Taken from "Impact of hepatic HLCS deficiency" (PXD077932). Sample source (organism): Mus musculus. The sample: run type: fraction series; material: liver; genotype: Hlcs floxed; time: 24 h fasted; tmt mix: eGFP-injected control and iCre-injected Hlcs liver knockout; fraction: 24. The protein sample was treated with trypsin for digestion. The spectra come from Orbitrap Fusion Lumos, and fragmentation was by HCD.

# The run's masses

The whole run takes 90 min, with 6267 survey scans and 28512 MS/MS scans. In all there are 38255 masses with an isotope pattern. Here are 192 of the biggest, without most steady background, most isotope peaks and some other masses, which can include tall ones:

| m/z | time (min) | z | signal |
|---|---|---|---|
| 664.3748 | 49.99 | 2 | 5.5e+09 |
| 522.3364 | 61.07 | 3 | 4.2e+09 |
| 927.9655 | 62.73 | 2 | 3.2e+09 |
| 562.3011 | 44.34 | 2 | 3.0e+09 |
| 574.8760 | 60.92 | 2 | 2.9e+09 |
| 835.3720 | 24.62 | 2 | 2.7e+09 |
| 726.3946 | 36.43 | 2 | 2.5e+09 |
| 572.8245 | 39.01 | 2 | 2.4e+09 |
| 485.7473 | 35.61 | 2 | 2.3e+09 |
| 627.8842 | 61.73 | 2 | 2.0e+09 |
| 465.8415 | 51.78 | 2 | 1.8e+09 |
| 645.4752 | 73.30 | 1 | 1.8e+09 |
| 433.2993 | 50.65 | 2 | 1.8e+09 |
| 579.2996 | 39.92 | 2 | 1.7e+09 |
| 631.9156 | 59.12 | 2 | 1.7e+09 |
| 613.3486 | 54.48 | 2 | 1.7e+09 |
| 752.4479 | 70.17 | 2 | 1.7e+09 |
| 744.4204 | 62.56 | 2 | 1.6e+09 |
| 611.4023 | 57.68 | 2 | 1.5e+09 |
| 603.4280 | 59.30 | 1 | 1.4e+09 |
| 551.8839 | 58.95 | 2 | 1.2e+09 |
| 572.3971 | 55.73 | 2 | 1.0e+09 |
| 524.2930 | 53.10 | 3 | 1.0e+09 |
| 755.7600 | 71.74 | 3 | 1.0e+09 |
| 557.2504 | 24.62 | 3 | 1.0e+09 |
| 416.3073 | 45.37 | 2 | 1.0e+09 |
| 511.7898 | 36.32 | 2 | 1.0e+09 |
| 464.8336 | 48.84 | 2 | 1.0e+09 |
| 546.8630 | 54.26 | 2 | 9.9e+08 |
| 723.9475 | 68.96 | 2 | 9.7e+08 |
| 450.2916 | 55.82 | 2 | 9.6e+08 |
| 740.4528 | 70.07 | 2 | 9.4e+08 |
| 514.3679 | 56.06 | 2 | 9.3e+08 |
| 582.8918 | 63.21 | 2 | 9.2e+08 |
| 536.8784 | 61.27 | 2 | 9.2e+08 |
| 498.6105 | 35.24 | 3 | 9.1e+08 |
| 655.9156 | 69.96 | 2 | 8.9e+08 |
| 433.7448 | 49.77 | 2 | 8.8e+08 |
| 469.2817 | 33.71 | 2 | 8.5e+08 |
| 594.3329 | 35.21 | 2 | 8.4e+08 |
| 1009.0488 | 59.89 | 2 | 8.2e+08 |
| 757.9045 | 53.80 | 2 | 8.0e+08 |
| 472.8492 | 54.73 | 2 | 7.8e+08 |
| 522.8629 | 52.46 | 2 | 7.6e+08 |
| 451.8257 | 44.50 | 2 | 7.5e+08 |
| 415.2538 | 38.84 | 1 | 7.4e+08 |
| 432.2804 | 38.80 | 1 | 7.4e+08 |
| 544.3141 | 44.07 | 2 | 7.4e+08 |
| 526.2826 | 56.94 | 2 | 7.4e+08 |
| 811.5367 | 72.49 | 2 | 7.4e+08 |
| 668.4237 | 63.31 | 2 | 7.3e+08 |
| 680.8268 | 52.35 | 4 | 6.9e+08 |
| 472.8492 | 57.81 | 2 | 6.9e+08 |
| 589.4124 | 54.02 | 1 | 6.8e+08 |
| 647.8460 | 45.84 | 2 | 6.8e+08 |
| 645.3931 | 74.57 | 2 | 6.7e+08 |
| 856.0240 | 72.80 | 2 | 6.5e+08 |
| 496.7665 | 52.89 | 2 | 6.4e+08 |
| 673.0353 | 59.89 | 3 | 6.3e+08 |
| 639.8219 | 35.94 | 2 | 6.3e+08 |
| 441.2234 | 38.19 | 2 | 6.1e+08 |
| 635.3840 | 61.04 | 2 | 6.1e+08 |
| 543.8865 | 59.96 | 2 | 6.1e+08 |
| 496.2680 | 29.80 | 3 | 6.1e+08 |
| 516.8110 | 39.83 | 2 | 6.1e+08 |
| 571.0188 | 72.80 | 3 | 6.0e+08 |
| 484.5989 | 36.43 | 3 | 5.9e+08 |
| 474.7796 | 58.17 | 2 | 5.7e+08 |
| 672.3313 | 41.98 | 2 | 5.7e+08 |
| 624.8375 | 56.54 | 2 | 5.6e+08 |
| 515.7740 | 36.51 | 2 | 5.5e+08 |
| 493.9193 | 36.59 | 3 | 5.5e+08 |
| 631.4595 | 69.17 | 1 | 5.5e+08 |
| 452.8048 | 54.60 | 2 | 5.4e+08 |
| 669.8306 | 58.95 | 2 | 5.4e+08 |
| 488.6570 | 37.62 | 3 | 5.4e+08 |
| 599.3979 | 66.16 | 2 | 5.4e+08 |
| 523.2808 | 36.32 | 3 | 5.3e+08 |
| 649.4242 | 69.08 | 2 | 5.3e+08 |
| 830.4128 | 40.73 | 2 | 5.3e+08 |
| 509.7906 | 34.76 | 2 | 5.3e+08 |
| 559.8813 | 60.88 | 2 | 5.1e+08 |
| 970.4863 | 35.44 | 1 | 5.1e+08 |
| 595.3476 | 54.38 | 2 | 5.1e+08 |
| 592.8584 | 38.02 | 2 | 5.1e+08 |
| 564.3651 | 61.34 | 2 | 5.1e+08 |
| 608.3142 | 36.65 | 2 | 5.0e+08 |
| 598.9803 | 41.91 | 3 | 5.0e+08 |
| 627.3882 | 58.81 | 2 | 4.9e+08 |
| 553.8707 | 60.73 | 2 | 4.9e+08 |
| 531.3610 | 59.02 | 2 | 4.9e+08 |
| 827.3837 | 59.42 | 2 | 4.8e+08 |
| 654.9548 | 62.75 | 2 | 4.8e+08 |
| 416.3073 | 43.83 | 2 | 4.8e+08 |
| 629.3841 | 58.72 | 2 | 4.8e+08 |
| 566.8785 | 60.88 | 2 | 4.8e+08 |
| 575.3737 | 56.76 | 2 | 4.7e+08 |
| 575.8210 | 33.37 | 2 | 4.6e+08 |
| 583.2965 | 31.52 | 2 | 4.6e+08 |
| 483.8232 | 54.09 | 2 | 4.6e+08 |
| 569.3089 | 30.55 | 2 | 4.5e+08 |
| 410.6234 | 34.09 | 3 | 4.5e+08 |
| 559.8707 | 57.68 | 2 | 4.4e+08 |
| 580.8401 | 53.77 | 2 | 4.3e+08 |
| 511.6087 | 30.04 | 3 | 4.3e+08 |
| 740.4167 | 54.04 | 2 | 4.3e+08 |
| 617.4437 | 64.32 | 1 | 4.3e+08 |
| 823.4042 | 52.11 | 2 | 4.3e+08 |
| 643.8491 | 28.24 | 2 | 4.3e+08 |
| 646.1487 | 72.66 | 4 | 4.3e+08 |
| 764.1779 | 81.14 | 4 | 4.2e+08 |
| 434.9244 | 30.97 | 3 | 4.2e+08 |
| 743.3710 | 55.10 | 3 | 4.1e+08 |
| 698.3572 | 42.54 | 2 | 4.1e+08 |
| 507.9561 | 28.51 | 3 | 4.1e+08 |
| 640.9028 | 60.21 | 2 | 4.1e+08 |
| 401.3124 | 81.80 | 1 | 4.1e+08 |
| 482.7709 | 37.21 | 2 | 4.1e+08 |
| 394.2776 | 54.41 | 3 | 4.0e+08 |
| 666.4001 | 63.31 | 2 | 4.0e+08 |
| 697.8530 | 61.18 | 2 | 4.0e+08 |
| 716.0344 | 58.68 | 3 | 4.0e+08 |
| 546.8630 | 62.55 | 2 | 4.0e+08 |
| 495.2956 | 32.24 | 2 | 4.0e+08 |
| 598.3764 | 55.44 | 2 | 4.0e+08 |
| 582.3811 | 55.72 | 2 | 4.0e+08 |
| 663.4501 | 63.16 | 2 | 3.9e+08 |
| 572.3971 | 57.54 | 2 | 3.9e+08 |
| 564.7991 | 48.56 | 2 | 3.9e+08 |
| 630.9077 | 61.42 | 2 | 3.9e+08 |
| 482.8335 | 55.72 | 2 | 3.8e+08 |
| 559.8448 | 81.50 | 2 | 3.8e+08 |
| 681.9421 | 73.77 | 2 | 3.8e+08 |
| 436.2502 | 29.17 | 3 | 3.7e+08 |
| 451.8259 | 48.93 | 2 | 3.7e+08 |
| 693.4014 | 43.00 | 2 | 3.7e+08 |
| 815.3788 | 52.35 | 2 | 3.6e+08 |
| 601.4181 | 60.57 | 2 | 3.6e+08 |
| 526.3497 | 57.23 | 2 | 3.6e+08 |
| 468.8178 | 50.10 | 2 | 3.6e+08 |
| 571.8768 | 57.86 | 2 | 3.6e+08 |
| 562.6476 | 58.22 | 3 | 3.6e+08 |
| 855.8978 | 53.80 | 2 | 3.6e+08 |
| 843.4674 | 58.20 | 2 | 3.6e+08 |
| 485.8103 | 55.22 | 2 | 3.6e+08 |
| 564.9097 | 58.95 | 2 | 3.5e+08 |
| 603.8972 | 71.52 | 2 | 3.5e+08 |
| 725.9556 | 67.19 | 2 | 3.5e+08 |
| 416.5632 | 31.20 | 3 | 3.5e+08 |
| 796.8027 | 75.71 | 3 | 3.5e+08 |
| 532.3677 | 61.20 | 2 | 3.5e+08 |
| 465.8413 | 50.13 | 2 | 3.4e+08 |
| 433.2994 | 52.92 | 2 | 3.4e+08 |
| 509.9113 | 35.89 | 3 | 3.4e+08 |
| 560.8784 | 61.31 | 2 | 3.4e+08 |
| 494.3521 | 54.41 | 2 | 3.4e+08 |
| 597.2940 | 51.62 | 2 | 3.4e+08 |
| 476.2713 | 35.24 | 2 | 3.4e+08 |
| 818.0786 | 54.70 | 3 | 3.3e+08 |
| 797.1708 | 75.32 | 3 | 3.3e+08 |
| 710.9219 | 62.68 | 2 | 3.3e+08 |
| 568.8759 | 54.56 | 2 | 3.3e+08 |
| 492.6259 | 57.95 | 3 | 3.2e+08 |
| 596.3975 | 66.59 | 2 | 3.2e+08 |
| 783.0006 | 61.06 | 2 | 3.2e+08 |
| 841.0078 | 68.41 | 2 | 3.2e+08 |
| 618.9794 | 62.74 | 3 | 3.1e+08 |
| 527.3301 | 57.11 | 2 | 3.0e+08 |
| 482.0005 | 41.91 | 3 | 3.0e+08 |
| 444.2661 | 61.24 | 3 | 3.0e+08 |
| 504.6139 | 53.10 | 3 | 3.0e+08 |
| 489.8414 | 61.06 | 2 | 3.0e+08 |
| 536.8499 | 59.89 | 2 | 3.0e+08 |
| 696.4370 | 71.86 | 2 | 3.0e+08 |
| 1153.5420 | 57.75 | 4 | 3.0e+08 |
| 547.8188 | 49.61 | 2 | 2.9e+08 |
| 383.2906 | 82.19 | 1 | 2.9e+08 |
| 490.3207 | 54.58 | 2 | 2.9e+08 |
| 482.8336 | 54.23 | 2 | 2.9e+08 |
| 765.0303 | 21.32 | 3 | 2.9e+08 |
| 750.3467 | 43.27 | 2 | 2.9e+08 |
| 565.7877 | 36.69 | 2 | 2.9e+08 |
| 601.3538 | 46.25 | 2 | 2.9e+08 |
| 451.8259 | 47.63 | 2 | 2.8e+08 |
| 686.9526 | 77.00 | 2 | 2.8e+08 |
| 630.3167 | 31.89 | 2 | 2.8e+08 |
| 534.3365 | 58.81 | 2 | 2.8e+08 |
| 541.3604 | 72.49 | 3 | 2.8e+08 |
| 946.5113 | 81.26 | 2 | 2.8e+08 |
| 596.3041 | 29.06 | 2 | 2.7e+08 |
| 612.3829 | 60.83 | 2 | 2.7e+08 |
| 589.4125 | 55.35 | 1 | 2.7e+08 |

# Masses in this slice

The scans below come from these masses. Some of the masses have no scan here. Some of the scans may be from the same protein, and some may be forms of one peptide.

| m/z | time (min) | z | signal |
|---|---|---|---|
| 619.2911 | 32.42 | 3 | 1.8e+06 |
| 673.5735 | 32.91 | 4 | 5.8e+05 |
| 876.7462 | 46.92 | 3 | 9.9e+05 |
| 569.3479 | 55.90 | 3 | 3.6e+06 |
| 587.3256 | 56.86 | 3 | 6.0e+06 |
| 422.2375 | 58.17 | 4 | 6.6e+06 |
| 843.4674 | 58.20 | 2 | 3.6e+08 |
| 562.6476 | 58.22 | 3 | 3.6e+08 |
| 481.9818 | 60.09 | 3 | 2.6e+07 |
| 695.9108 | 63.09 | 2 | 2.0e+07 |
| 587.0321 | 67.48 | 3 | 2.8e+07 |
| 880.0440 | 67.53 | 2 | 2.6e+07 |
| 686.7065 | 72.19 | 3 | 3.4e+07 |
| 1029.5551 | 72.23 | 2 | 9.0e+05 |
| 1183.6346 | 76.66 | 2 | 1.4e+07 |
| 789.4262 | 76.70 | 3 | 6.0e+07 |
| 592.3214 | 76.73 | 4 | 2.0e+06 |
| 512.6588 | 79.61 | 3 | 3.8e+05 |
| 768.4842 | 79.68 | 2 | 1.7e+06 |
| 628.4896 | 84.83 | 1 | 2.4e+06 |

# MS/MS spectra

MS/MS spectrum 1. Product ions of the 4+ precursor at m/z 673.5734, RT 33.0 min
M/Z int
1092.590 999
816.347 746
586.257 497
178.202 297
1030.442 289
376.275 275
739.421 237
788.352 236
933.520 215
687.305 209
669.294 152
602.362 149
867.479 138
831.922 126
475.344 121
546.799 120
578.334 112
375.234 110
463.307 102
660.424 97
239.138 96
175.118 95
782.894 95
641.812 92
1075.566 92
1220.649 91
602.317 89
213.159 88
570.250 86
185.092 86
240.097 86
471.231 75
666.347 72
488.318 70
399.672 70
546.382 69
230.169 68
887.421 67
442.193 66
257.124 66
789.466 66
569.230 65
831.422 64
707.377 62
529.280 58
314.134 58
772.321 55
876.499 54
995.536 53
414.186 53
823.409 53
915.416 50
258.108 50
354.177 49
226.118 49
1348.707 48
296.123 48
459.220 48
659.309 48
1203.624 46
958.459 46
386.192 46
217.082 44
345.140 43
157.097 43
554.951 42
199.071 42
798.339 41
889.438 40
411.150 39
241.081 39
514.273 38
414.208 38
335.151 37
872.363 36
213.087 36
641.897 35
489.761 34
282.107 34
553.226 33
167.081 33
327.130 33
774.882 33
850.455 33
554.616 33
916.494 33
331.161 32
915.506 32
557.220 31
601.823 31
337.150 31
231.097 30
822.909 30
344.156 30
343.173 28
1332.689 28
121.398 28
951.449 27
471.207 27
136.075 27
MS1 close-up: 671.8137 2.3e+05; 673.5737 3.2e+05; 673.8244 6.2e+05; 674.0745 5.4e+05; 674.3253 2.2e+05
Interpretation: REGAGDTEVDPSEQQPQQHNLSLR (prob. 99%)
Protein: Death-inducer obliterator 1 (Dido1, Q8C9B9)
Marked peaks: 175.118 y1+, 375.234 y3+, 488.318 y4+, 602.362 y5+, 739.421 y6+, 867.479 y7+, 995.536 y8+, 1092.590 y9+, 546.799 y9++, 1220.649 y10+, 1348.707 y11+, 782.894 y13++, 831.422 y14++, 554.616 y14+++, 343.173 b3+, 414.208 b4+, 471.231 b5+, 586.257 b6+, 687.305 b7+, 344.156 b7++, 816.347 b8+, 915.416 b9+, 1030.442 b10+, 850.455 y7-NH3+, 489.761 y8-NH3++, 1075.566 y9-NH3+, 1203.624 y10-NH3+, 601.823 y10-H2O++, 602.317 y10-NH3++, 666.347 y11-NH3++, 822.909 y14-NH3++, 569.230 b6-NH3+, 669.294 b7-H2O+, 335.151 b7-H2O++, 798.339 b8-H2O+, 399.672 b8-H2O++, 659.309 a7+, 788.352 a8+, 887.421 a9+, 157.097 int. PS-CO, 167.081 int. PS-H2O, 185.092 int. PS, 199.071 int. DT-H2O, 213.087 int. DP, 217.082 int. DT, 226.118 int. QP, 231.097 int. TE, 240.097 int. EQ-H2O, 257.124 int. QQ, 258.108 int. EQ, 296.123 int. PSE-H2O, 314.134 int. PSE, 327.130 int. SEQ-H2O, 345.140 int. SEQ, 354.177 int. QQP, 442.193 int. PSEQ, 570.250 int. PSEQQ, 554.951 y14+++ M+1, 823.409 y14-NH3++ M+1, 831.922 y14++ M+1

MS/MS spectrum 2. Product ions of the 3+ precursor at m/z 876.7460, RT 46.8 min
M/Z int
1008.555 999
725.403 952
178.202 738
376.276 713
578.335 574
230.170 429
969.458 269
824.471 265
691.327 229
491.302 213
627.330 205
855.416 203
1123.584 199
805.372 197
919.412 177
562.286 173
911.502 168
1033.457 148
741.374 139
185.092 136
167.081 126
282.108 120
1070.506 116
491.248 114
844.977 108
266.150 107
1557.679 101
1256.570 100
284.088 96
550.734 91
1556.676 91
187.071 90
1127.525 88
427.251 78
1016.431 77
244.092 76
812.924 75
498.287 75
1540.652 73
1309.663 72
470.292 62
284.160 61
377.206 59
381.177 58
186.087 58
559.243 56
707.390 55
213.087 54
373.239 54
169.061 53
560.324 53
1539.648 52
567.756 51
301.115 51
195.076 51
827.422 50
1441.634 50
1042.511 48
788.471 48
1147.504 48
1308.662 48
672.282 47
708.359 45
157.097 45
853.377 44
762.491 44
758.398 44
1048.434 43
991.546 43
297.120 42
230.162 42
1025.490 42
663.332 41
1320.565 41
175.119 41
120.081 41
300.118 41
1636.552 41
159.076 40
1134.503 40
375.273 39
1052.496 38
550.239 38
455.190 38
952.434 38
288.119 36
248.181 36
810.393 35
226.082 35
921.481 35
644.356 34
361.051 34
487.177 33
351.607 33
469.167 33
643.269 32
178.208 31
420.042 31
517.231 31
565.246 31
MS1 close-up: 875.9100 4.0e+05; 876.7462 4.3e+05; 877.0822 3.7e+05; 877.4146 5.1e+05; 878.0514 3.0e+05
Interpretation: [+229.1629]-M[+15.9949]NAENNNTGEGQDPSVFSDK[+229.1629] (prob. 99%)
Protein: Steroid 17-alpha-hydroxylase/17,20 lyase (Cyp17a1, P27786)
Marked peaks: 376.276 y1+, 491.302 y2+, 578.335 y3+, 725.403 y4+, 824.471 y5+, 911.502 y6+, 1008.555 y7+, 1123.584 y8+, 1308.662 y10+, 855.416 y14++, 969.458 y16++, 377.206 b1+, 491.248 b2+, 562.286 b3+, 691.327 b4+, 805.372 b5+, 919.412 b6+, 1033.457 b7+, 1134.503 b8+, 1320.565 b10+, 560.324 y3-H2O+, 707.390 y4-H2O+, 427.251 b2-CH4SO+, 498.287 b3-CH4SO+, 627.330 b4-CH4SO+, 741.374 b5-CH4SO+, 1016.431 b7-NH3+, 1070.506 b8-CH4SO+, 1127.525 b9-CH4SO+, 1256.570 b10-CH4SO+, 1556.676 b13-CH4SO+, 663.332 a4+, 157.097 int. PS-CO, 159.076 int. TG, 167.081 int. PS-H2O, 169.061 int. GE-H2O, 185.092 int. PS, 186.087 int. NA, 187.071 int. GE, 213.087 int. DP, 226.082 int. EN-H2O, 244.092 int. EN, 266.150 int. PSV-H2O, 282.108 int. DPS-H2O, 284.160 int. PSV, 288.119 int. TGE, 300.118 int. DPS, 301.115 int. GQD, 120.081 immonium F, 230.170 cleaved tag, 1309.663 y10+ M+1, 1557.679 b13-CH4SO+ M+1

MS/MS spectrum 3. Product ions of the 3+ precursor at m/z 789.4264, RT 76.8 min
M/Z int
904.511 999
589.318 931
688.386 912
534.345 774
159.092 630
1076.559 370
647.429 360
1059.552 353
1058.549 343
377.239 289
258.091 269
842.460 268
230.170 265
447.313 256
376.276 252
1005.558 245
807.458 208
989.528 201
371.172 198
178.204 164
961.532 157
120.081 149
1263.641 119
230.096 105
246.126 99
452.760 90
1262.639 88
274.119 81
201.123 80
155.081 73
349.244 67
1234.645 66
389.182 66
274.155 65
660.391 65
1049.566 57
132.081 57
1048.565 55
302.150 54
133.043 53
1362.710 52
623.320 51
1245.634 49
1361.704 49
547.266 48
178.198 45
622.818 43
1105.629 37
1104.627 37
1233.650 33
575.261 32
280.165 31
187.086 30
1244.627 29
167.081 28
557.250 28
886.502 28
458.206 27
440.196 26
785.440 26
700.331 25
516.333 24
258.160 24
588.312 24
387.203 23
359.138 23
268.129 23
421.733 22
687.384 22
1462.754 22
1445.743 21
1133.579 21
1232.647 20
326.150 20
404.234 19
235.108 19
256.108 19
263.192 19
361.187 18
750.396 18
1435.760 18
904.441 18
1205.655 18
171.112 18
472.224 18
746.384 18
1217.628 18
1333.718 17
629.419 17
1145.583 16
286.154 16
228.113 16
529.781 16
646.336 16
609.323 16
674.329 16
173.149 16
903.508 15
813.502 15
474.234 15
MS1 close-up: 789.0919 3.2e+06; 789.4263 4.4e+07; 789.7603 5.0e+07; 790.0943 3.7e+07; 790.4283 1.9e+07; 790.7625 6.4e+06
Interpretation: [+229.1629]-FPDVPGFSWVTPC[+57.0215]ISAK[+229.1629] (prob. 99%)
Protein: Arginase-1 (Arg1, Q61176)
Marked peaks: 376.276 y1+, 447.313 y2+, 534.345 y3+, 647.429 y4+, 807.458 y5+, 404.234 y5++, 904.511 y6+, 452.760 y6++, 1005.558 y7+, 1104.627 y8+, 377.239 b1+, 589.318 b3+, 688.386 b4+, 785.440 b5+, 842.460 b6+, 989.528 b7+, 1076.559 b8+, 1262.639 b9+, 1361.704 b10+, 1462.754 b11+, 516.333 y3-H2O+, 629.419 y4-H2O+, 886.502 y6-H2O+, 1058.549 b8-H2O+, 1244.627 b9-H2O+, 349.244 a1+, 660.391 a4+, 961.532 a7+, 1048.565 a8+, 1234.645 a9+, 1333.718 a10+, 155.081 int. PG, 201.123 int. VT, 230.096 int. PC[+57.0215]-CO, 235.108 int. FS, 246.126 int. SW-CO, 256.108 int. SW-H2O, 258.091 int. PC[+57.0215], 258.160 int. WV-CO, 274.119 int. SW, 286.154 int. WV, 302.150 int. PGF, 359.138 int. TPC[+57.0215], 371.172 int. PC[+57.0215]I, 387.203 int. WVT, 389.182 int. PGFS, 458.206 int. VTPC[+57.0215], 472.224 int. TPC[+57.0215]I, 474.234 int. SWVT, 575.261 int. PGFSW, 674.329 int. PGFSWV, 120.081 immonium F, 133.043 immonium C(cam), 159.092 immonium W, 230.170 cleaved tag, 1049.566 a8+ M+1, 1059.552 b8-H2O+ M+1, 1105.629 y8+ M+1, 1263.641 b9+ M+1, 1362.710 b10+ M+1

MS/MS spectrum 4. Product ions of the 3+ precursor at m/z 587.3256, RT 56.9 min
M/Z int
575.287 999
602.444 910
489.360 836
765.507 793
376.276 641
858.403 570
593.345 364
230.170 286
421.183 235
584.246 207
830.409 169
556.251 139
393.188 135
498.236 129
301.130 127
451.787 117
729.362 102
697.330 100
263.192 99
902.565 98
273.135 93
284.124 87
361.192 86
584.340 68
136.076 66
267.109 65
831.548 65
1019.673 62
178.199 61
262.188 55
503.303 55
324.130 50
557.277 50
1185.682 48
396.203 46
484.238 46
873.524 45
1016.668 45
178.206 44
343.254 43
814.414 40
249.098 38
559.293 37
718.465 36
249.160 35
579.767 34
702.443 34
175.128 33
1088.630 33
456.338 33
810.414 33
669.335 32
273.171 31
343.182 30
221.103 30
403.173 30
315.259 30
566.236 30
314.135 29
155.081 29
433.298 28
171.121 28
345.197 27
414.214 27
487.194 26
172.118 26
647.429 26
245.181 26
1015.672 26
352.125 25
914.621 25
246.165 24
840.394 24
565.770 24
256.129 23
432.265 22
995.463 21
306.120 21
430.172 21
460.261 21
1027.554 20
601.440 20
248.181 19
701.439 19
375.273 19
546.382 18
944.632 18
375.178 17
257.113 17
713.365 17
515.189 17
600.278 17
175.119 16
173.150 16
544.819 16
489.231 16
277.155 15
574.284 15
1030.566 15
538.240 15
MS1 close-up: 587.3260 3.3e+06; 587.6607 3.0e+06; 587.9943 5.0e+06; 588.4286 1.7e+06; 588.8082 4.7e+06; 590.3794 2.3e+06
Interpretation: none found

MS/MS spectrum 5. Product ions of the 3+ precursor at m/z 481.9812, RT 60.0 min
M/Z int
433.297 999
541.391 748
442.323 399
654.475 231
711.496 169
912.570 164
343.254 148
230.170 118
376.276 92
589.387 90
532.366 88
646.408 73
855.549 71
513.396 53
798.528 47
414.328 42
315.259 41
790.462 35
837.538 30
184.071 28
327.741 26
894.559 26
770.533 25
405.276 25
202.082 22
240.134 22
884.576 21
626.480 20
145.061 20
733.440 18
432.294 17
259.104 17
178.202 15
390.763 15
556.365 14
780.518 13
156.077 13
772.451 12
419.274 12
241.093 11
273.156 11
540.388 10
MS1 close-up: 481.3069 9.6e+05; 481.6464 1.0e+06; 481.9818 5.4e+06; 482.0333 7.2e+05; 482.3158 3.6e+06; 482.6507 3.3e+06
Interpretation: [+229.1629]-LVVLGSGGVGK[+229.1629] (prob. 50%); alternatively [+229.1629]-LVVIGSGGVGK[+229.1629] (prob. 50%)
Protein: Ras-related protein Rap-1A (Rap1a, P62835) (or a close relative)
Marked peaks (best match): 376.276 y1+, 433.297 y2+, 532.366 y3+, 589.387 y4+, 646.408 y5+, 733.440 y6+, 790.462 y7+, 343.254 b1+, 442.323 b2+, 541.391 b3+, 654.475 b4+, 711.496 b5+, 798.528 b6+, 855.549 b7+, 912.570 b8+, 772.451 y7-H2O+, 780.518 b6-H2O+, 837.538 b7-H2O+, 894.559 b8-H2O+, 315.259 a1+, 414.328 a2+, 513.396 a3+, 626.480 a4+, 770.533 a6+, 884.576 a8+, 145.061 int. GS, 184.071 int. GSG-H2O, 202.082 int. GSG, 259.104 int. GSGG, 230.170 cleaved tag

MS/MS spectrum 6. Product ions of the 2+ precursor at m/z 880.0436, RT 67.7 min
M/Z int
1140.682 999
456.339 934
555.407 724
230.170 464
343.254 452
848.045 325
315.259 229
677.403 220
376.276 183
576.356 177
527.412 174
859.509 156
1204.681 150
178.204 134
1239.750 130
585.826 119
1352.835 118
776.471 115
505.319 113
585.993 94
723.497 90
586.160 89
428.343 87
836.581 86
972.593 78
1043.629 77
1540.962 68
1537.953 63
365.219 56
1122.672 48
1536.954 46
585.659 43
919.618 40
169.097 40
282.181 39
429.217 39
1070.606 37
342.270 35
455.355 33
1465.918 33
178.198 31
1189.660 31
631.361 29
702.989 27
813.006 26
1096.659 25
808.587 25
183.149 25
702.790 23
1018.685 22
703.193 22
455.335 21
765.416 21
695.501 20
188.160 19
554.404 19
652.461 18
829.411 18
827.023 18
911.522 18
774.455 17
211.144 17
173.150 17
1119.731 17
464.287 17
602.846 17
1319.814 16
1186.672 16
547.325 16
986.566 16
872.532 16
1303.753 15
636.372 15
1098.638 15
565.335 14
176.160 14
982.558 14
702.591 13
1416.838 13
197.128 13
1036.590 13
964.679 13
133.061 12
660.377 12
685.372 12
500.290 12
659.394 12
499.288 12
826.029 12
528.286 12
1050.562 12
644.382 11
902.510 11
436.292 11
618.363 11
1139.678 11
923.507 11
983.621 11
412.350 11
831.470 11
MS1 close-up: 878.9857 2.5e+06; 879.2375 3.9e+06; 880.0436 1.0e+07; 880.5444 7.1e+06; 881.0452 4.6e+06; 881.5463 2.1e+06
Interpretation: [+229.1629]-ILVPALM[+15.9949]VTAEK[+229.1629] (prob. 99%)
Protein: Bifunctional epoxide hydrolase 2 (Ephx2, P34914)
Marked peaks: 376.276 y1+, 505.319 y2+, 576.356 y3+, 677.403 y4+, 776.471 y5+, 923.507 y6+, 1036.590 y7+, 1204.681 y9+, 602.846 y9++, 1303.753 y10+, 1416.838 y11+, 343.254 b1+, 456.339 b2+, 555.407 b3+, 652.461 b4+, 723.497 b5+, 836.581 b6+, 983.621 b7+, 659.394 y4-H2O+, 660.377 y4-NH3+, 859.509 y6-CH4SO+, 972.593 y7-CH4SO+, 1043.629 y8-CH4SO+, 1140.682 y9-CH4SO+, 1186.672 y9-H2O+, 1239.750 y10-CH4SO+, 1352.835 y11-CH4SO+, 919.618 b7-CH4SO+, 1018.685 b8-CH4SO+, 1119.731 b9-CH4SO+, 1319.814 b11-CH4SO+, 315.259 a1+, 428.343 a2+, 527.412 a3+, 695.501 a5+, 808.587 a6+, 848.045 precursor-CH4SO++, 169.097 int. PA, 197.128 int. VP, 282.181 int. PAL, 429.217 int. PALM[+15.9949], 528.286 int. PALM[+15.9949]V, 230.170 cleaved tag

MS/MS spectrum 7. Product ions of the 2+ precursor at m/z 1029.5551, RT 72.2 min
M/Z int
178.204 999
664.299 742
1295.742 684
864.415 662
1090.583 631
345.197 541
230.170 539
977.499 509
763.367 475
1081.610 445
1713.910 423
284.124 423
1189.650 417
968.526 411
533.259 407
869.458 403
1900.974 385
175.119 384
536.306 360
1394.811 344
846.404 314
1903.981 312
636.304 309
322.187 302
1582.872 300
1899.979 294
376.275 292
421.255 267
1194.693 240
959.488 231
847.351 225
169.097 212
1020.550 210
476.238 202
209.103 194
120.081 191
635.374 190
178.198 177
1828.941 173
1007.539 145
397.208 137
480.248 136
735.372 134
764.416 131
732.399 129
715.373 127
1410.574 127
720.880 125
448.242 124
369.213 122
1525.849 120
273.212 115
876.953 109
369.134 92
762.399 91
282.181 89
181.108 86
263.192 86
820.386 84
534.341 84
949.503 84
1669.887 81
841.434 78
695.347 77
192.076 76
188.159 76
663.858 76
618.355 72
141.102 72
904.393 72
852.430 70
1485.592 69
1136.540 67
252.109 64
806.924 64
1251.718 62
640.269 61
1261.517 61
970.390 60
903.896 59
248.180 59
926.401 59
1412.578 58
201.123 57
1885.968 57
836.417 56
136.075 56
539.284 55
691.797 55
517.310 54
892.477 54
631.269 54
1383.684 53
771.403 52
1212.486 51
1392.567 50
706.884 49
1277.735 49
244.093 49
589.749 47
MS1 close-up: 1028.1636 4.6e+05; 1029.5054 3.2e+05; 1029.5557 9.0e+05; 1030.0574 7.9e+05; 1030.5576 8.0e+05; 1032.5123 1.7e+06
Interpretation: [+229.1629]-DMGMVTILVHNTASALR (prob. 99%)
Protein: Bifunctional epoxide hydrolase 2 (Ephx2, P34914)
Marked peaks: 175.119 y1+, 517.310 y5+, 618.355 y6+, 732.399 y7+, 869.458 y8+, 968.526 y9+, 1081.610 y10+, 1194.693 y11+, 1295.742 y12+, 1394.811 y13+, 1525.849 y14+, 1582.872 y15+, 1713.910 y16+, 345.197 b1+, 476.238 b2+, 533.259 b3+, 664.299 b4+, 763.367 b5+, 864.415 b6+, 977.499 b7+, 1090.583 b8+, 1189.650 b9+, 663.858 b10++, 720.880 b11++, 771.403 b12++, 806.924 b13++, 715.373 y7-NH3+, 852.430 y8-NH3+, 1277.735 y12-H2O+, 846.404 b6-H2O+, 959.488 b7-H2O+, 762.399 b12-H2O++, 841.434 b14-H2O++, 876.953 b15-H2O++, 448.242 a2+, 636.304 a4+, 735.372 a5+, 836.417 a6+, 949.503 a7+, 1020.550 precursor-H2O++, 201.123 int. VT, 252.109 int. HN, 230.170 cleaved tag

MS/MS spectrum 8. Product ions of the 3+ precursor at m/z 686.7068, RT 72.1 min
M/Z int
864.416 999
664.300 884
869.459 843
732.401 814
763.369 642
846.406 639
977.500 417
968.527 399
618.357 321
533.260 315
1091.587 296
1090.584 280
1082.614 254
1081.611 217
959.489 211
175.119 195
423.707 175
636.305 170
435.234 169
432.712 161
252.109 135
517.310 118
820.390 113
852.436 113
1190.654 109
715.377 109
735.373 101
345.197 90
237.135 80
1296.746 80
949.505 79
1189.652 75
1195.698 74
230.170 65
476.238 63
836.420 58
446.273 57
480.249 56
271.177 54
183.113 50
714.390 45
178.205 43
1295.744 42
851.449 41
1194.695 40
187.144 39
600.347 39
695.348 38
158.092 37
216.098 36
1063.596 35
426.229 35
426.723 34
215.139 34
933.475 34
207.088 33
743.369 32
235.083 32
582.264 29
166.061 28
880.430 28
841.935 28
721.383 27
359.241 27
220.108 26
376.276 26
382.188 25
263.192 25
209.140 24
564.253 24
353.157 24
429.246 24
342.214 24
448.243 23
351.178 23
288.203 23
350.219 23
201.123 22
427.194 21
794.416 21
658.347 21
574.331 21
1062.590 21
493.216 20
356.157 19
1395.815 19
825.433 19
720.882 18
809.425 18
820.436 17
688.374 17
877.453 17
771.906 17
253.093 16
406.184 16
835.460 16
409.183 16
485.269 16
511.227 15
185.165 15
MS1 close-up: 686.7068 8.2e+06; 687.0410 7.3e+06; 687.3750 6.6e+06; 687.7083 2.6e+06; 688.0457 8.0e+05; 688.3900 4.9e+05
Same neutral mass as scan 7, at another charge and at about the same time. Shared peaks include that scan's y5+, y6+, y7+, y8+, y9+, y10+, y11+ and y12+.
Interpretation: [+229.1629]-DMGMVTILVHNTASALR (prob. 99%)
Protein: Bifunctional epoxide hydrolase 2 (Ephx2, P34914)
Marked peaks: 175.119 y1+, 288.203 y2+, 359.241 y3+, 446.273 y4+, 517.310 y5+, 618.357 y6+, 732.401 y7+, 869.459 y8+, 435.234 y8++, 968.527 y9+, 1081.611 y10+, 1194.695 y11+, 1295.744 y12+, 345.197 b1+, 476.238 b2+, 533.260 b3+, 664.300 b4+, 763.369 b5+, 864.416 b6+, 977.500 b7+, 1090.584 b8+, 1189.652 b9+, 720.882 b11++, 158.092 y1-NH3+, 271.177 y2-NH3+, 342.214 y3-NH3+, 429.246 y4-NH3+, 600.347 y6-H2O+, 714.390 y7-H2O+, 715.377 y7-NH3+, 851.449 y8-H2O+, 852.436 y8-NH3+, 426.229 y8-H2O++, 426.723 y8-NH3++, 1063.596 y10-H2O+, 846.406 b6-H2O+, 959.489 b7-H2O+, 877.453 b15-NH3++, 448.243 a2+, 636.305 a4+, 735.373 a5+, 836.420 a6+, 949.505 a7+, 1062.590 a8+, 183.113 int. VT-H2O, 187.144 int. TI-CO, 201.123 int. VT, 209.140 int. VH-CO, 215.139 int. TI, 216.098 int. NT, 237.135 int. VH, 252.109 int. HN, 350.219 int. LVH, 351.178 int. VHN, 353.157 int. HNT, 230.170 cleaved tag, 721.383 b11++ M+1, 1082.614 y10+ M+1, 1091.587 b8+ M+1, 1190.654 b9+ M+1

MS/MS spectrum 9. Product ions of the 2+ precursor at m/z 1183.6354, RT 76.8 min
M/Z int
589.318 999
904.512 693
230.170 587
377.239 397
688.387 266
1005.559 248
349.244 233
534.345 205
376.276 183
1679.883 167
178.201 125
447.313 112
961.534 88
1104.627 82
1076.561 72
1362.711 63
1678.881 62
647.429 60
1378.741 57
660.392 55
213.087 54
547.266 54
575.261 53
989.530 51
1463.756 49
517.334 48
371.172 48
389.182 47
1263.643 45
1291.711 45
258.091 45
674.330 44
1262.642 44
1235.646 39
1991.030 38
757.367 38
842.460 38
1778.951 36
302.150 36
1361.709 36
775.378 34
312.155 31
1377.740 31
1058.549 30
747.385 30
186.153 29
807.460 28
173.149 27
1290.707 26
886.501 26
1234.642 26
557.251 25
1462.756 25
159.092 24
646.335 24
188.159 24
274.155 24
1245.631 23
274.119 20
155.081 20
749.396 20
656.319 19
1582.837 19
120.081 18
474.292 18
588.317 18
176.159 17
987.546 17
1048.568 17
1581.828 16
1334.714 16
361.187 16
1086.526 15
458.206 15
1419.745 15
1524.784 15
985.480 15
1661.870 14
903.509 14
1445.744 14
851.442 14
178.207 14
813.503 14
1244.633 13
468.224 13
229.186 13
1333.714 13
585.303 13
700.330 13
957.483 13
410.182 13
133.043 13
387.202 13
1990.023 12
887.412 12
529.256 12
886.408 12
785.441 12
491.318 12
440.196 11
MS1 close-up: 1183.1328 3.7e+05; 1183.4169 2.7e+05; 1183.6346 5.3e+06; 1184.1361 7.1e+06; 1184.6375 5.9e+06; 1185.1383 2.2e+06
The same neutral mass as scan 3, in a different charge state and at about the same time. Recurring here: that scan's y1+, y2+, y3+, y4+, y5+, y6+, y7+ and y8+.
Interpretation: [+229.1629]-FPDVPGFSWVTPC[+57.0215]ISAK[+229.1629] (prob. 99%)
Protein: Arginase-1 (Arg1, Q61176)
Marked peaks: 376.276 y1+, 447.313 y2+, 534.345 y3+, 647.429 y4+, 807.460 y5+, 904.512 y6+, 1005.559 y7+, 1104.627 y8+, 1290.707 y9+, 1377.740 y10+, 1581.828 y12+, 1678.881 y13+, 1990.023 y16+, 377.239 b1+, 474.292 b2+, 589.318 b3+, 688.387 b4+, 785.441 b5+, 842.460 b6+, 989.530 b7+, 1076.561 b8+, 1262.642 b9+, 1361.709 b10+, 1462.756 b11+, 886.501 y6-H2O+, 987.546 y7-H2O+, 1661.870 y13-NH3+, 1058.549 b8-H2O+, 1244.633 b9-H2O+, 349.244 a1+, 660.392 a4+, 961.534 a7+, 1048.568 a8+, 1234.642 a9+, 1333.714 a10+, 155.081 int. PG, 213.087 int. PD, 258.091 int. PC[+57.0215], 274.119 int. SW, 302.150 int. PGF, 312.155 int. PDV, 371.172 int. PC[+57.0215]I, 387.202 int. WVT, 389.182 int. PGFS, 458.206 int. VTPC[+57.0215], 575.261 int. PGFSW, 674.330 int. PGFSWV, 120.081 immonium F, 133.043 immonium C(cam), 159.092 immonium W, 230.170 cleaved tag, 1235.646 a9+ M+1, 1263.643 b9+ M+1, 1334.714 a10+ M+1, 1582.837 y12+ M+1

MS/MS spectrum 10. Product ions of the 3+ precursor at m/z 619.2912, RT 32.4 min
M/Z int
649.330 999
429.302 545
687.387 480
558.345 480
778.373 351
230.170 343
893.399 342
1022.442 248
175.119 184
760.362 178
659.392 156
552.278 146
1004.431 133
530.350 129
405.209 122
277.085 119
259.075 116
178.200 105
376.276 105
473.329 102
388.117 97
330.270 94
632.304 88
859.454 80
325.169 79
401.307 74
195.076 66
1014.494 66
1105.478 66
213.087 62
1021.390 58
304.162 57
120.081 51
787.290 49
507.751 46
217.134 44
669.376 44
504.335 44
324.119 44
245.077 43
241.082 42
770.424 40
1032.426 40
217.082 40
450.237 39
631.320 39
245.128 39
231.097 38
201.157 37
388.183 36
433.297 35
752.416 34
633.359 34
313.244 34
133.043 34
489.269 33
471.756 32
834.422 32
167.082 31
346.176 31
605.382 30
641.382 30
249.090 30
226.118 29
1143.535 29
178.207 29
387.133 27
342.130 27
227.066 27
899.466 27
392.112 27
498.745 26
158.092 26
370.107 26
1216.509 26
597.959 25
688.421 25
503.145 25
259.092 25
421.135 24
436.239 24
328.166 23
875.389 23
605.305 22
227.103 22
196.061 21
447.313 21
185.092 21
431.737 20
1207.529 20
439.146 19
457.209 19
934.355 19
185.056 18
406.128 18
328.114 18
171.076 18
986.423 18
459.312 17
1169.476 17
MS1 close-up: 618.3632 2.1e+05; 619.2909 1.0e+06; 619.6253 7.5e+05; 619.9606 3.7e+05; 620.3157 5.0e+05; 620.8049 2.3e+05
Interpretation: K[+229.1629]AEEM[+15.9949]EDEPFTER (prob. 99%)
Protein: Thyroid hormone receptor-associated protein 3 (Thrap3, Q569Z6)
Marked peaks: 175.119 y1+, 304.162 y2+, 405.209 y3+, 552.278 y4+, 649.330 y5+, 325.169 y5++, 778.373 y6+, 893.399 y7+, 1022.442 y8+, 1169.476 y9+, 429.302 b2+, 558.345 b3+, 687.387 b4+, 834.422 b5+, 1207.529 b8+, 158.092 y1-NH3+, 388.183 y3-NH3+, 631.320 y5-H2O+, 632.304 y5-NH3+, 760.362 y6-H2O+, 875.389 y7-H2O+, 1004.431 y8-H2O+, 1105.478 y9-CH4SO+, 669.376 b4-H2O+, 770.424 b5-CH4SO+, 899.466 b6-CH4SO+, 1014.494 b7-CH4SO+, 1143.535 b8-CH4SO+, 330.270 a1+, 401.307 a2+, 530.350 a3+, 659.392 a4+, 597.959 precursor-CH4SO+++, 213.087 int. TE-H2O, 217.082 int. ED-CO, 217.134 int. PF-CO, 227.066 int. ED-H2O, 227.103 int. EP, 231.097 int. TE, 241.082 int. EE-H2O, 245.077 int. ED, 245.128 int. PF, 249.090 int. EM[+15.9949]-CO, 259.075 int. EM[+15.9949]-H2O, 259.092 int. EE, 277.085 int. EM[+15.9949], 324.119 int. DEP-H2O, 328.166 int. PFT-H2O, 342.130 int. DEP, 346.176 int. PFT, 388.117 int. EEM[+15.9949]-H2O, 392.112 int. M[+15.9949]ED, 406.128 int. EEM[+15.9949], 120.081 immonium F, 230.170 cleaved tag

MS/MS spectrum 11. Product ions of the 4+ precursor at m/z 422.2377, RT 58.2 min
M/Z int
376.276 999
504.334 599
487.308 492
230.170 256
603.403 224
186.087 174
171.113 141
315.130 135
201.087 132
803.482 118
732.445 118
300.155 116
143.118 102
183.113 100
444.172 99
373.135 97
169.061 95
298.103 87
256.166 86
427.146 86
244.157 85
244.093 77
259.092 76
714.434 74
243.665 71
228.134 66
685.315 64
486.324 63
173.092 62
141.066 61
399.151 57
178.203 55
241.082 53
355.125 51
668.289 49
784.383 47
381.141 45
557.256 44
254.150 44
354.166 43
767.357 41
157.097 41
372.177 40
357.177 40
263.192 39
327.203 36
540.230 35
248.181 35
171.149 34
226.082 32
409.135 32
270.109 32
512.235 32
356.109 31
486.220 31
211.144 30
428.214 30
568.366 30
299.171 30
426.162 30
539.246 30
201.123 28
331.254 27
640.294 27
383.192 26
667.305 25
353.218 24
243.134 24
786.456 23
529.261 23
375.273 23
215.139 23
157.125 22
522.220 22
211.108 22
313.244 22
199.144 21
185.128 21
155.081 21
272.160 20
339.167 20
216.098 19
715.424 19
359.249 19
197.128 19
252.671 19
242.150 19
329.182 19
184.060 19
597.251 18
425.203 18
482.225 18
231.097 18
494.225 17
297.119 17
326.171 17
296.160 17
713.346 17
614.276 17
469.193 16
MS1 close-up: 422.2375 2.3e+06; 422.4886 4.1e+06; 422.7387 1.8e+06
Interpretation: ANEELAGVVAEVQK[+229.1629] (prob. 99%)
Protein: Arginase-1 (Arg1, Q61176)
Marked peaks: 376.276 y1+, 504.334 y2+, 252.671 y2++, 603.403 y3+, 732.445 y4+, 803.482 y5+, 186.087 b2+, 315.130 b3+, 444.172 b4+, 557.256 b5+, 685.315 b7+, 784.383 b8+, 359.249 y1-NH3+, 486.324 y2-H2O+, 487.308 y2-NH3+, 244.157 y2-NH3++, 714.434 y4-H2O+, 715.424 y4-NH3+, 786.456 y5-NH3+, 169.061 b2-NH3+, 297.119 b3-H2O+, 298.103 b3-NH3+, 426.162 b4-H2O+, 427.146 b4-NH3+, 539.246 b5-H2O+, 540.230 b5-NH3+, 667.305 b7-H2O+, 668.289 b7-NH3+, 767.357 b8-NH3+, 529.261 a5+, 143.118 int. VA-CO, 157.097 int. GV, 171.113 int. VA, 171.149 int. VV-CO, 173.092 int. AE-CO, 185.128 int. LA, 199.144 int. VV, 201.087 int. AE, 215.139 int. EL-CO, 216.098 int. NE-CO, 226.082 int. NE-H2O, 228.134 int. VQ, 231.097 int. EE-CO, 241.082 int. EE-H2O, 242.150 int. LAG, 243.134 int. EL, 244.093 int. NE, 256.166 int. GVV, 259.092 int. EE, 300.155 int. VAE, 327.203 int. AGVV, 339.167 int. EVQ-H2O, 354.166 int. EEL-H2O, 355.125 int. NEE-H2O, 357.177 int. EVQ, 372.177 int. EEL, 373.135 int. NEE, 428.214 int. AEVQ, 486.220 int. NEEL, 230.170 cleaved tag

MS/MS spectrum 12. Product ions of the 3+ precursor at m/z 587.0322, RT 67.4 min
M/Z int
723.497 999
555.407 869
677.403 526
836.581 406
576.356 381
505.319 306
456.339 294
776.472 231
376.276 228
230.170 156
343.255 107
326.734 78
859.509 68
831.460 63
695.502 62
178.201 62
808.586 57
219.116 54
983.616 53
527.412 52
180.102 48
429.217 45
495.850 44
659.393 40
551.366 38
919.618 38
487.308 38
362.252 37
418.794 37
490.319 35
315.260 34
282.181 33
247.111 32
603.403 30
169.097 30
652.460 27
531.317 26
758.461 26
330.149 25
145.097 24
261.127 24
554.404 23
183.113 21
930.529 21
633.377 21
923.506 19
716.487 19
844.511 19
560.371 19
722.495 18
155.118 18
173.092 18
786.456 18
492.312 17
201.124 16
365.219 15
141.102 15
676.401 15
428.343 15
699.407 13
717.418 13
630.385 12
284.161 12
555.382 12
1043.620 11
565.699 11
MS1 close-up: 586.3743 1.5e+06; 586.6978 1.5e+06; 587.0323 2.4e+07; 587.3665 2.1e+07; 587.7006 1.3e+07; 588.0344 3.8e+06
The same neutral mass as scan 6, in a different charge state and at about the same time. The peaks in common include scan 6's b6+, b7+, y1+, y2+, y3+, y4+, y5+ and y6+.
Interpretation: [+229.1629]-ILVPALM[+15.9949]VTAEK[+229.1629] (prob. 99%)
Protein: Bifunctional epoxide hydrolase 2 (Ephx2, P34914)
Marked peaks: 376.276 y1+, 505.319 y2+, 576.356 y3+, 677.403 y4+, 776.472 y5+, 923.506 y6+, 343.255 b1+, 456.339 b2+, 555.407 b3+, 652.460 b4+, 723.497 b5+, 836.581 b6+, 983.616 b7+, 487.308 y2-H2O+, 659.393 y4-H2O+, 758.461 y5-H2O+, 859.509 y6-CH4SO+, 919.618 b7-CH4SO+, 315.260 a1+, 428.343 a2+, 527.412 a3+, 695.502 a5+, 808.586 a6+, 565.699 precursor-CH4SO+++, 141.102 int. PA-CO, 145.097 int. TA-CO, 169.097 int. PA, 173.092 int. TA, 183.113 int. VT-H2O, 201.124 int. VT, 219.116 int. M[+15.9949]V-CO, 247.111 int. M[+15.9949]V, 261.127 int. LM[+15.9949], 282.181 int. PAL, 429.217 int. PALM[+15.9949], 230.170 cleaved tag

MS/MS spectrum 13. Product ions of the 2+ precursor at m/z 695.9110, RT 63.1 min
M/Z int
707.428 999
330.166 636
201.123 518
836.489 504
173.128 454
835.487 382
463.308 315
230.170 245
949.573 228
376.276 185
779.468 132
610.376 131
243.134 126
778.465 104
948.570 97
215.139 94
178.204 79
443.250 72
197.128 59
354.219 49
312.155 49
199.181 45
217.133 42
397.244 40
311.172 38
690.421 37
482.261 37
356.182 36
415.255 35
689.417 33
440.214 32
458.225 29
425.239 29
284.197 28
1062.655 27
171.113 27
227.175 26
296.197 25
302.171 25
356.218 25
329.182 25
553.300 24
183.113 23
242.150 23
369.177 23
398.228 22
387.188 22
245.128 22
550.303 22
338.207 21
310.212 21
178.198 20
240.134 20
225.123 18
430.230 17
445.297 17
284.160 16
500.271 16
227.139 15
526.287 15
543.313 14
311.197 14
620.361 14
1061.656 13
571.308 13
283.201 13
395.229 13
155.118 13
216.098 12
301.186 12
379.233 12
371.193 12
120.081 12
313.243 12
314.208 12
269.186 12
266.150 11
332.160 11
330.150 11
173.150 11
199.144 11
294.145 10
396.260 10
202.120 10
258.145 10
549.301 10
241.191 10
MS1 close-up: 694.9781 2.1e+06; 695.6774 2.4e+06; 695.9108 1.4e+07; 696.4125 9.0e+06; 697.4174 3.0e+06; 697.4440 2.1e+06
Interpretation: SLEIIGAPFSK[+229.1629] (prob. 99%)
Protein: Arginase-1 (Arg1, Q61176)
Marked peaks: 376.276 y1+, 463.308 y2+, 610.376 y3+, 707.428 y4+, 778.465 y5+, 835.487 y6+, 948.570 y7+, 1061.656 y8+, 201.123 b2+, 330.166 b3+, 443.250 b4+, 445.297 y2-H2O+, 689.417 y4-H2O+, 183.113 b2-H2O+, 312.155 b3-H2O+, 425.239 b4-H2O+, 173.128 a2+, 302.171 a3+, 415.255 a4+, 171.113 int. IG, 199.181 int. II-CO, 215.139 int. LE-CO, 217.133 int. PF-CO, 225.123 int. LE-H2O, 227.175 int. II, 242.150 int. IGA, 243.134 int. LE, 245.128 int. PF, 284.197 int. IIG, 332.160 int. PFS, 338.207 int. LEI-H2O, 356.218 int. LEI, 120.081 immonium F, 230.170 cleaved tag

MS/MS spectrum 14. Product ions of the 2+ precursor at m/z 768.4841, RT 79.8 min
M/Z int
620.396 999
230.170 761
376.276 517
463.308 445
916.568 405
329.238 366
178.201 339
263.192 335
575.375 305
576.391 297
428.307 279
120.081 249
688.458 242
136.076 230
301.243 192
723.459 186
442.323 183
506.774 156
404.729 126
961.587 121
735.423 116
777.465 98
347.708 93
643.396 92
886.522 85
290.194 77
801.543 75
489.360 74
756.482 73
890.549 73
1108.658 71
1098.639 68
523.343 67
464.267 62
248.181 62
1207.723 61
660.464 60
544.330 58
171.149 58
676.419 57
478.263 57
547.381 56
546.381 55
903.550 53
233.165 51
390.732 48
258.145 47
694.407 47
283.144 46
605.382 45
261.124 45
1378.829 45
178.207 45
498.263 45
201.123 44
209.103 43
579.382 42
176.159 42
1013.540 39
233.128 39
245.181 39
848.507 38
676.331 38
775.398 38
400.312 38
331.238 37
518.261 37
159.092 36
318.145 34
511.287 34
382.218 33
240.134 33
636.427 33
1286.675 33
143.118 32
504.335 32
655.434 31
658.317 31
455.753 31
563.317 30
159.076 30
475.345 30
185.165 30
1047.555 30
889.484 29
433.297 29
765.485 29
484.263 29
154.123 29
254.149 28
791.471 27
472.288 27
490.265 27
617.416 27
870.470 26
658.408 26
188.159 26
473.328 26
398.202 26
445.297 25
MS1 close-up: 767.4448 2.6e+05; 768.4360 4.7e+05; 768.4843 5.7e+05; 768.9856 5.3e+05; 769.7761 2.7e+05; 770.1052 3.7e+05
Interpretation: [+229.1629]-VVFLIDPFK[+229.1629] (prob. 99%)
Protein: Steroid 17-alpha-hydroxylase/17,20 lyase (Cyp17a1, P27786)
Marked peaks: 376.276 y1+, 523.343 y2+, 620.396 y3+, 735.423 y4+, 848.507 y5+, 961.587 y6+, 1108.658 y7+, 1207.723 y8+, 329.238 b1+, 428.307 b2+, 575.375 b3+, 688.458 b4+, 801.543 b5+, 916.568 b6+, 472.288 y6-H2O++, 301.243 a1+, 400.312 a2+, 547.381 a3+, 660.464 a4+, 120.081 immonium F, 230.170 cleaved tag

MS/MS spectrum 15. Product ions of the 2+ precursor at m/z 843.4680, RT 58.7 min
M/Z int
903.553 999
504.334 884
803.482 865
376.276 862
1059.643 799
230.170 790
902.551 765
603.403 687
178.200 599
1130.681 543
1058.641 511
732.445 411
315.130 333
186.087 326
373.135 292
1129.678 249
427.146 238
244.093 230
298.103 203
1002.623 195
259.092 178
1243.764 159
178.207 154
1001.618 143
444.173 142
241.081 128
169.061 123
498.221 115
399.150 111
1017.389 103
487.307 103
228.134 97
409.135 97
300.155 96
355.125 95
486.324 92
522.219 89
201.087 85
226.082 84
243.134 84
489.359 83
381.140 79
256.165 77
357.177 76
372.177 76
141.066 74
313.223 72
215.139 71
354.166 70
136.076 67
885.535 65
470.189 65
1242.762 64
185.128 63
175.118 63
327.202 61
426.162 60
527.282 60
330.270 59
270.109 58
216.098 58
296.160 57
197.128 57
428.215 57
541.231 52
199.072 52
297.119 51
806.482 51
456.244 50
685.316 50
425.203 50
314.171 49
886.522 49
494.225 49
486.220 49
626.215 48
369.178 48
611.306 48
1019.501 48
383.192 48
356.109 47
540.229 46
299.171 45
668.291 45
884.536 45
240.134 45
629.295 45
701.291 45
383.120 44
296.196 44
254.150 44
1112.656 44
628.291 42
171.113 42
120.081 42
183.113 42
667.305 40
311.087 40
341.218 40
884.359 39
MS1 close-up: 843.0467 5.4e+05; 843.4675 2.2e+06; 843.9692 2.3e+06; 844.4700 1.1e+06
The same neutral mass as scan 11, in a different charge state. The peaks in common include that scan's b3+, b4+, b7+, y1+, y2+, y3+, y4+ and y5+.
Interpretation: ANEELAGVVAEVQK[+229.1629] (prob. 99%)
Protein: Arginase-1 (Arg1, Q61176)
Marked peaks: 376.276 y1+, 504.334 y2+, 603.403 y3+, 732.445 y4+, 803.482 y5+, 902.551 y6+, 1001.618 y7+, 1058.641 y8+, 1129.678 y9+, 1242.762 y10+, 186.087 b2+, 315.130 b3+, 444.173 b4+, 628.291 b6+, 685.316 b7+, 486.324 y2-H2O+, 487.307 y2-NH3+, 884.536 y6-H2O+, 1112.656 y9-NH3+, 169.061 b2-NH3+, 297.119 b3-H2O+, 298.103 b3-NH3+, 426.162 b4-H2O+, 427.146 b4-NH3+, 540.229 b5-NH3+, 667.305 b7-H2O+, 668.291 b7-NH3+, 171.113 int. VA, 185.128 int. LA, 201.087 int. AE, 215.139 int. EL-CO, 216.098 int. NE-CO, 226.082 int. NE-H2O, 228.134 int. VQ, 241.081 int. EE-H2O, 243.134 int. EL, 244.093 int. NE, 256.165 int. GVV, 259.092 int. EE, 296.160 int. ELA-H2O, 300.155 int. VAE, 314.171 int. ELA, 327.202 int. AGVV, 341.218 int. LAGV, 354.166 int. EEL-H2O, 355.125 int. NEE-H2O, 357.177 int. EVQ, 372.177 int. EEL, 373.135 int. NEE, 428.215 int. AEVQ, 486.220 int. NEEL, 230.170 cleaved tag

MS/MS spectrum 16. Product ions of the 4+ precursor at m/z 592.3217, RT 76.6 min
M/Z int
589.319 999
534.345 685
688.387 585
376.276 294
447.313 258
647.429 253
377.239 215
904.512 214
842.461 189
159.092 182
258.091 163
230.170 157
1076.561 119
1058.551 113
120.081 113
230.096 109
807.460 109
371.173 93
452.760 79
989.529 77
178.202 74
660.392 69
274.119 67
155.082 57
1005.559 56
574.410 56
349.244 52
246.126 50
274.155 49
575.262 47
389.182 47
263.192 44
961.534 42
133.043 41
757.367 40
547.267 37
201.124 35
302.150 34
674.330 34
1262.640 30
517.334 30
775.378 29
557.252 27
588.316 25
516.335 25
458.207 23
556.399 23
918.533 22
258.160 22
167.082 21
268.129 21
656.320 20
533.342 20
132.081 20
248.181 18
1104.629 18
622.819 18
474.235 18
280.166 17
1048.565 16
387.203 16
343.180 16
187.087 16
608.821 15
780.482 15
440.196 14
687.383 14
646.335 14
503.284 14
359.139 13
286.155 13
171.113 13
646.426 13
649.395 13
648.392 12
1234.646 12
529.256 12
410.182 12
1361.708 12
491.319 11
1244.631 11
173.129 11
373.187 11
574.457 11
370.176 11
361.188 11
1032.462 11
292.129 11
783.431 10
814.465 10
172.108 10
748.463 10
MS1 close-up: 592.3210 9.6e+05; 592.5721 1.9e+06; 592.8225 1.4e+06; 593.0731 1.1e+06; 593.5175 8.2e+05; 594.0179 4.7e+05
Same neutral mass as scan 3, at another charge and at about the same time. The peaks in common include that scan's y2+, y3+, y4+, y5+, y6+, y6++, y7+ and y8+.
Interpretation: [+229.1629]-FPDVPGFSWVTPC[+57.0215]ISAK[+229.1629] (prob. 99%)
Protein: Arginase-1 (Arg1, Q61176)
Marked peaks: 376.276 y1+, 447.313 y2+, 534.345 y3+, 647.429 y4+, 807.460 y5+, 904.512 y6+, 452.760 y6++, 1005.559 y7+, 503.284 y7++, 1104.629 y8+, 377.239 b1+, 589.319 b3+, 688.387 b4+, 842.461 b6+, 989.529 b7+, 1076.561 b8+, 1262.640 b9+, 1361.708 b10+, 516.335 y3-H2O+, 1058.551 b8-H2O+, 1244.631 b9-H2O+, 349.244 a1+, 660.392 a4+, 814.465 a6+, 961.534 a7+, 1048.565 a8+, 1234.646 a9+, 155.082 int. PG, 173.129 int. VT-CO, 201.124 int. VT, 230.096 int. PC[+57.0215]-CO, 246.126 int. SW-CO, 258.091 int. PC[+57.0215], 258.160 int. WV-CO, 274.119 int. SW, 286.155 int. WV, 292.129 int. GFS, 302.150 int. PGF, 359.139 int. TPC[+57.0215], 371.173 int. PC[+57.0215]I, 373.187 int. SWV, 387.203 int. WVT, 389.182 int. PGFS, 458.207 int. VTPC[+57.0215], 474.235 int. SWVT, 575.262 int. PGFSW, 674.330 int. PGFSWV, 120.081 immonium F, 133.043 immonium C(cam), 159.092 immonium W, 230.170 cleaved tag

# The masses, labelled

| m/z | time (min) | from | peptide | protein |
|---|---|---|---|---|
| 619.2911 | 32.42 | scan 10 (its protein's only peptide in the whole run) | K[+229.1629]AEEM[+15.9949]EDEPFTER | Thrap3 (rests on one peptide) |
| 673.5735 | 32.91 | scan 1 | REGAGDTEVDPSEQQPQQHNLSLR | Dido1 |
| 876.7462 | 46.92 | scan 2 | [+229.1629]-M[+15.9949]NAENNNTGEGQDPSVFSDK[+229.1629] | Cyp17a1 |
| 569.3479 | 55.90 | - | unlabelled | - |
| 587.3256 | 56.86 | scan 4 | unlabelled | - |
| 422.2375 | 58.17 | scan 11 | ANEELAGVVAEVQK[+229.1629] | Arg1 |
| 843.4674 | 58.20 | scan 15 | ANEELAGVVAEVQK[+229.1629] | Arg1 |
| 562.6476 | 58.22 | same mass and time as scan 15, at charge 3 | ANEELAGVVAEVQK[+229.1629] | Arg1 |
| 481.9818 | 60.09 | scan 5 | [+229.1629]-LVVLGSGGVGK[+229.1629] (I or L uncertain) | Rap1a (or a close relative) |
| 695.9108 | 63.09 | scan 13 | SLEIIGAPFSK[+229.1629] | Arg1 |
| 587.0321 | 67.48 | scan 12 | [+229.1629]-ILVPALM[+15.9949]VTAEK[+229.1629] | Ephx2 |
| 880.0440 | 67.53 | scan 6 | [+229.1629]-ILVPALM[+15.9949]VTAEK[+229.1629] | Ephx2 |
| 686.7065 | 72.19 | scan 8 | [+229.1629]-DMGMVTILVHNTASALR | Ephx2 |
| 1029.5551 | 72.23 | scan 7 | [+229.1629]-DMGMVTILVHNTASALR | Ephx2 |
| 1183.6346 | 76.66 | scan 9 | [+229.1629]-FPDVPGFSWVTPC[+57.0215]ISAK[+229.1629] | Arg1 |
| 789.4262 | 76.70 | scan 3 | [+229.1629]-FPDVPGFSWVTPC[+57.0215]ISAK[+229.1629] | Arg1 |
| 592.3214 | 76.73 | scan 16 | [+229.1629]-FPDVPGFSWVTPC[+57.0215]ISAK[+229.1629] | Arg1 |
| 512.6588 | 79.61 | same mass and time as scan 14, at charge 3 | [+229.1629]-VVFLIDPFK[+229.1629] | Cyp17a1 |
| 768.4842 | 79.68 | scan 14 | [+229.1629]-VVFLIDPFK[+229.1629] | Cyp17a1 |
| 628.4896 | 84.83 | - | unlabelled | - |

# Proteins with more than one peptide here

- Scans 2 and 14: 2 peptides of Steroid 17-alpha-hydroxylase/17,20 lyase (Cyp17a1, P27786). These scans cover residues 270-289 and 481-489 of its 507 residues.
- Scans 3, 9, 11, 13, 15 and 16: 3 peptides of Arginase-1 (Arg1, Q61176). These scans cover residues 7-17, 76-89 and 156-172 of its 323 residues.
- Scans 6, 7, 8 and 12: 2 peptides of Bifunctional epoxide hydrolase 2 (Ephx2, P34914). These scans cover residues 195-211 and 483-494 of its 554 residues.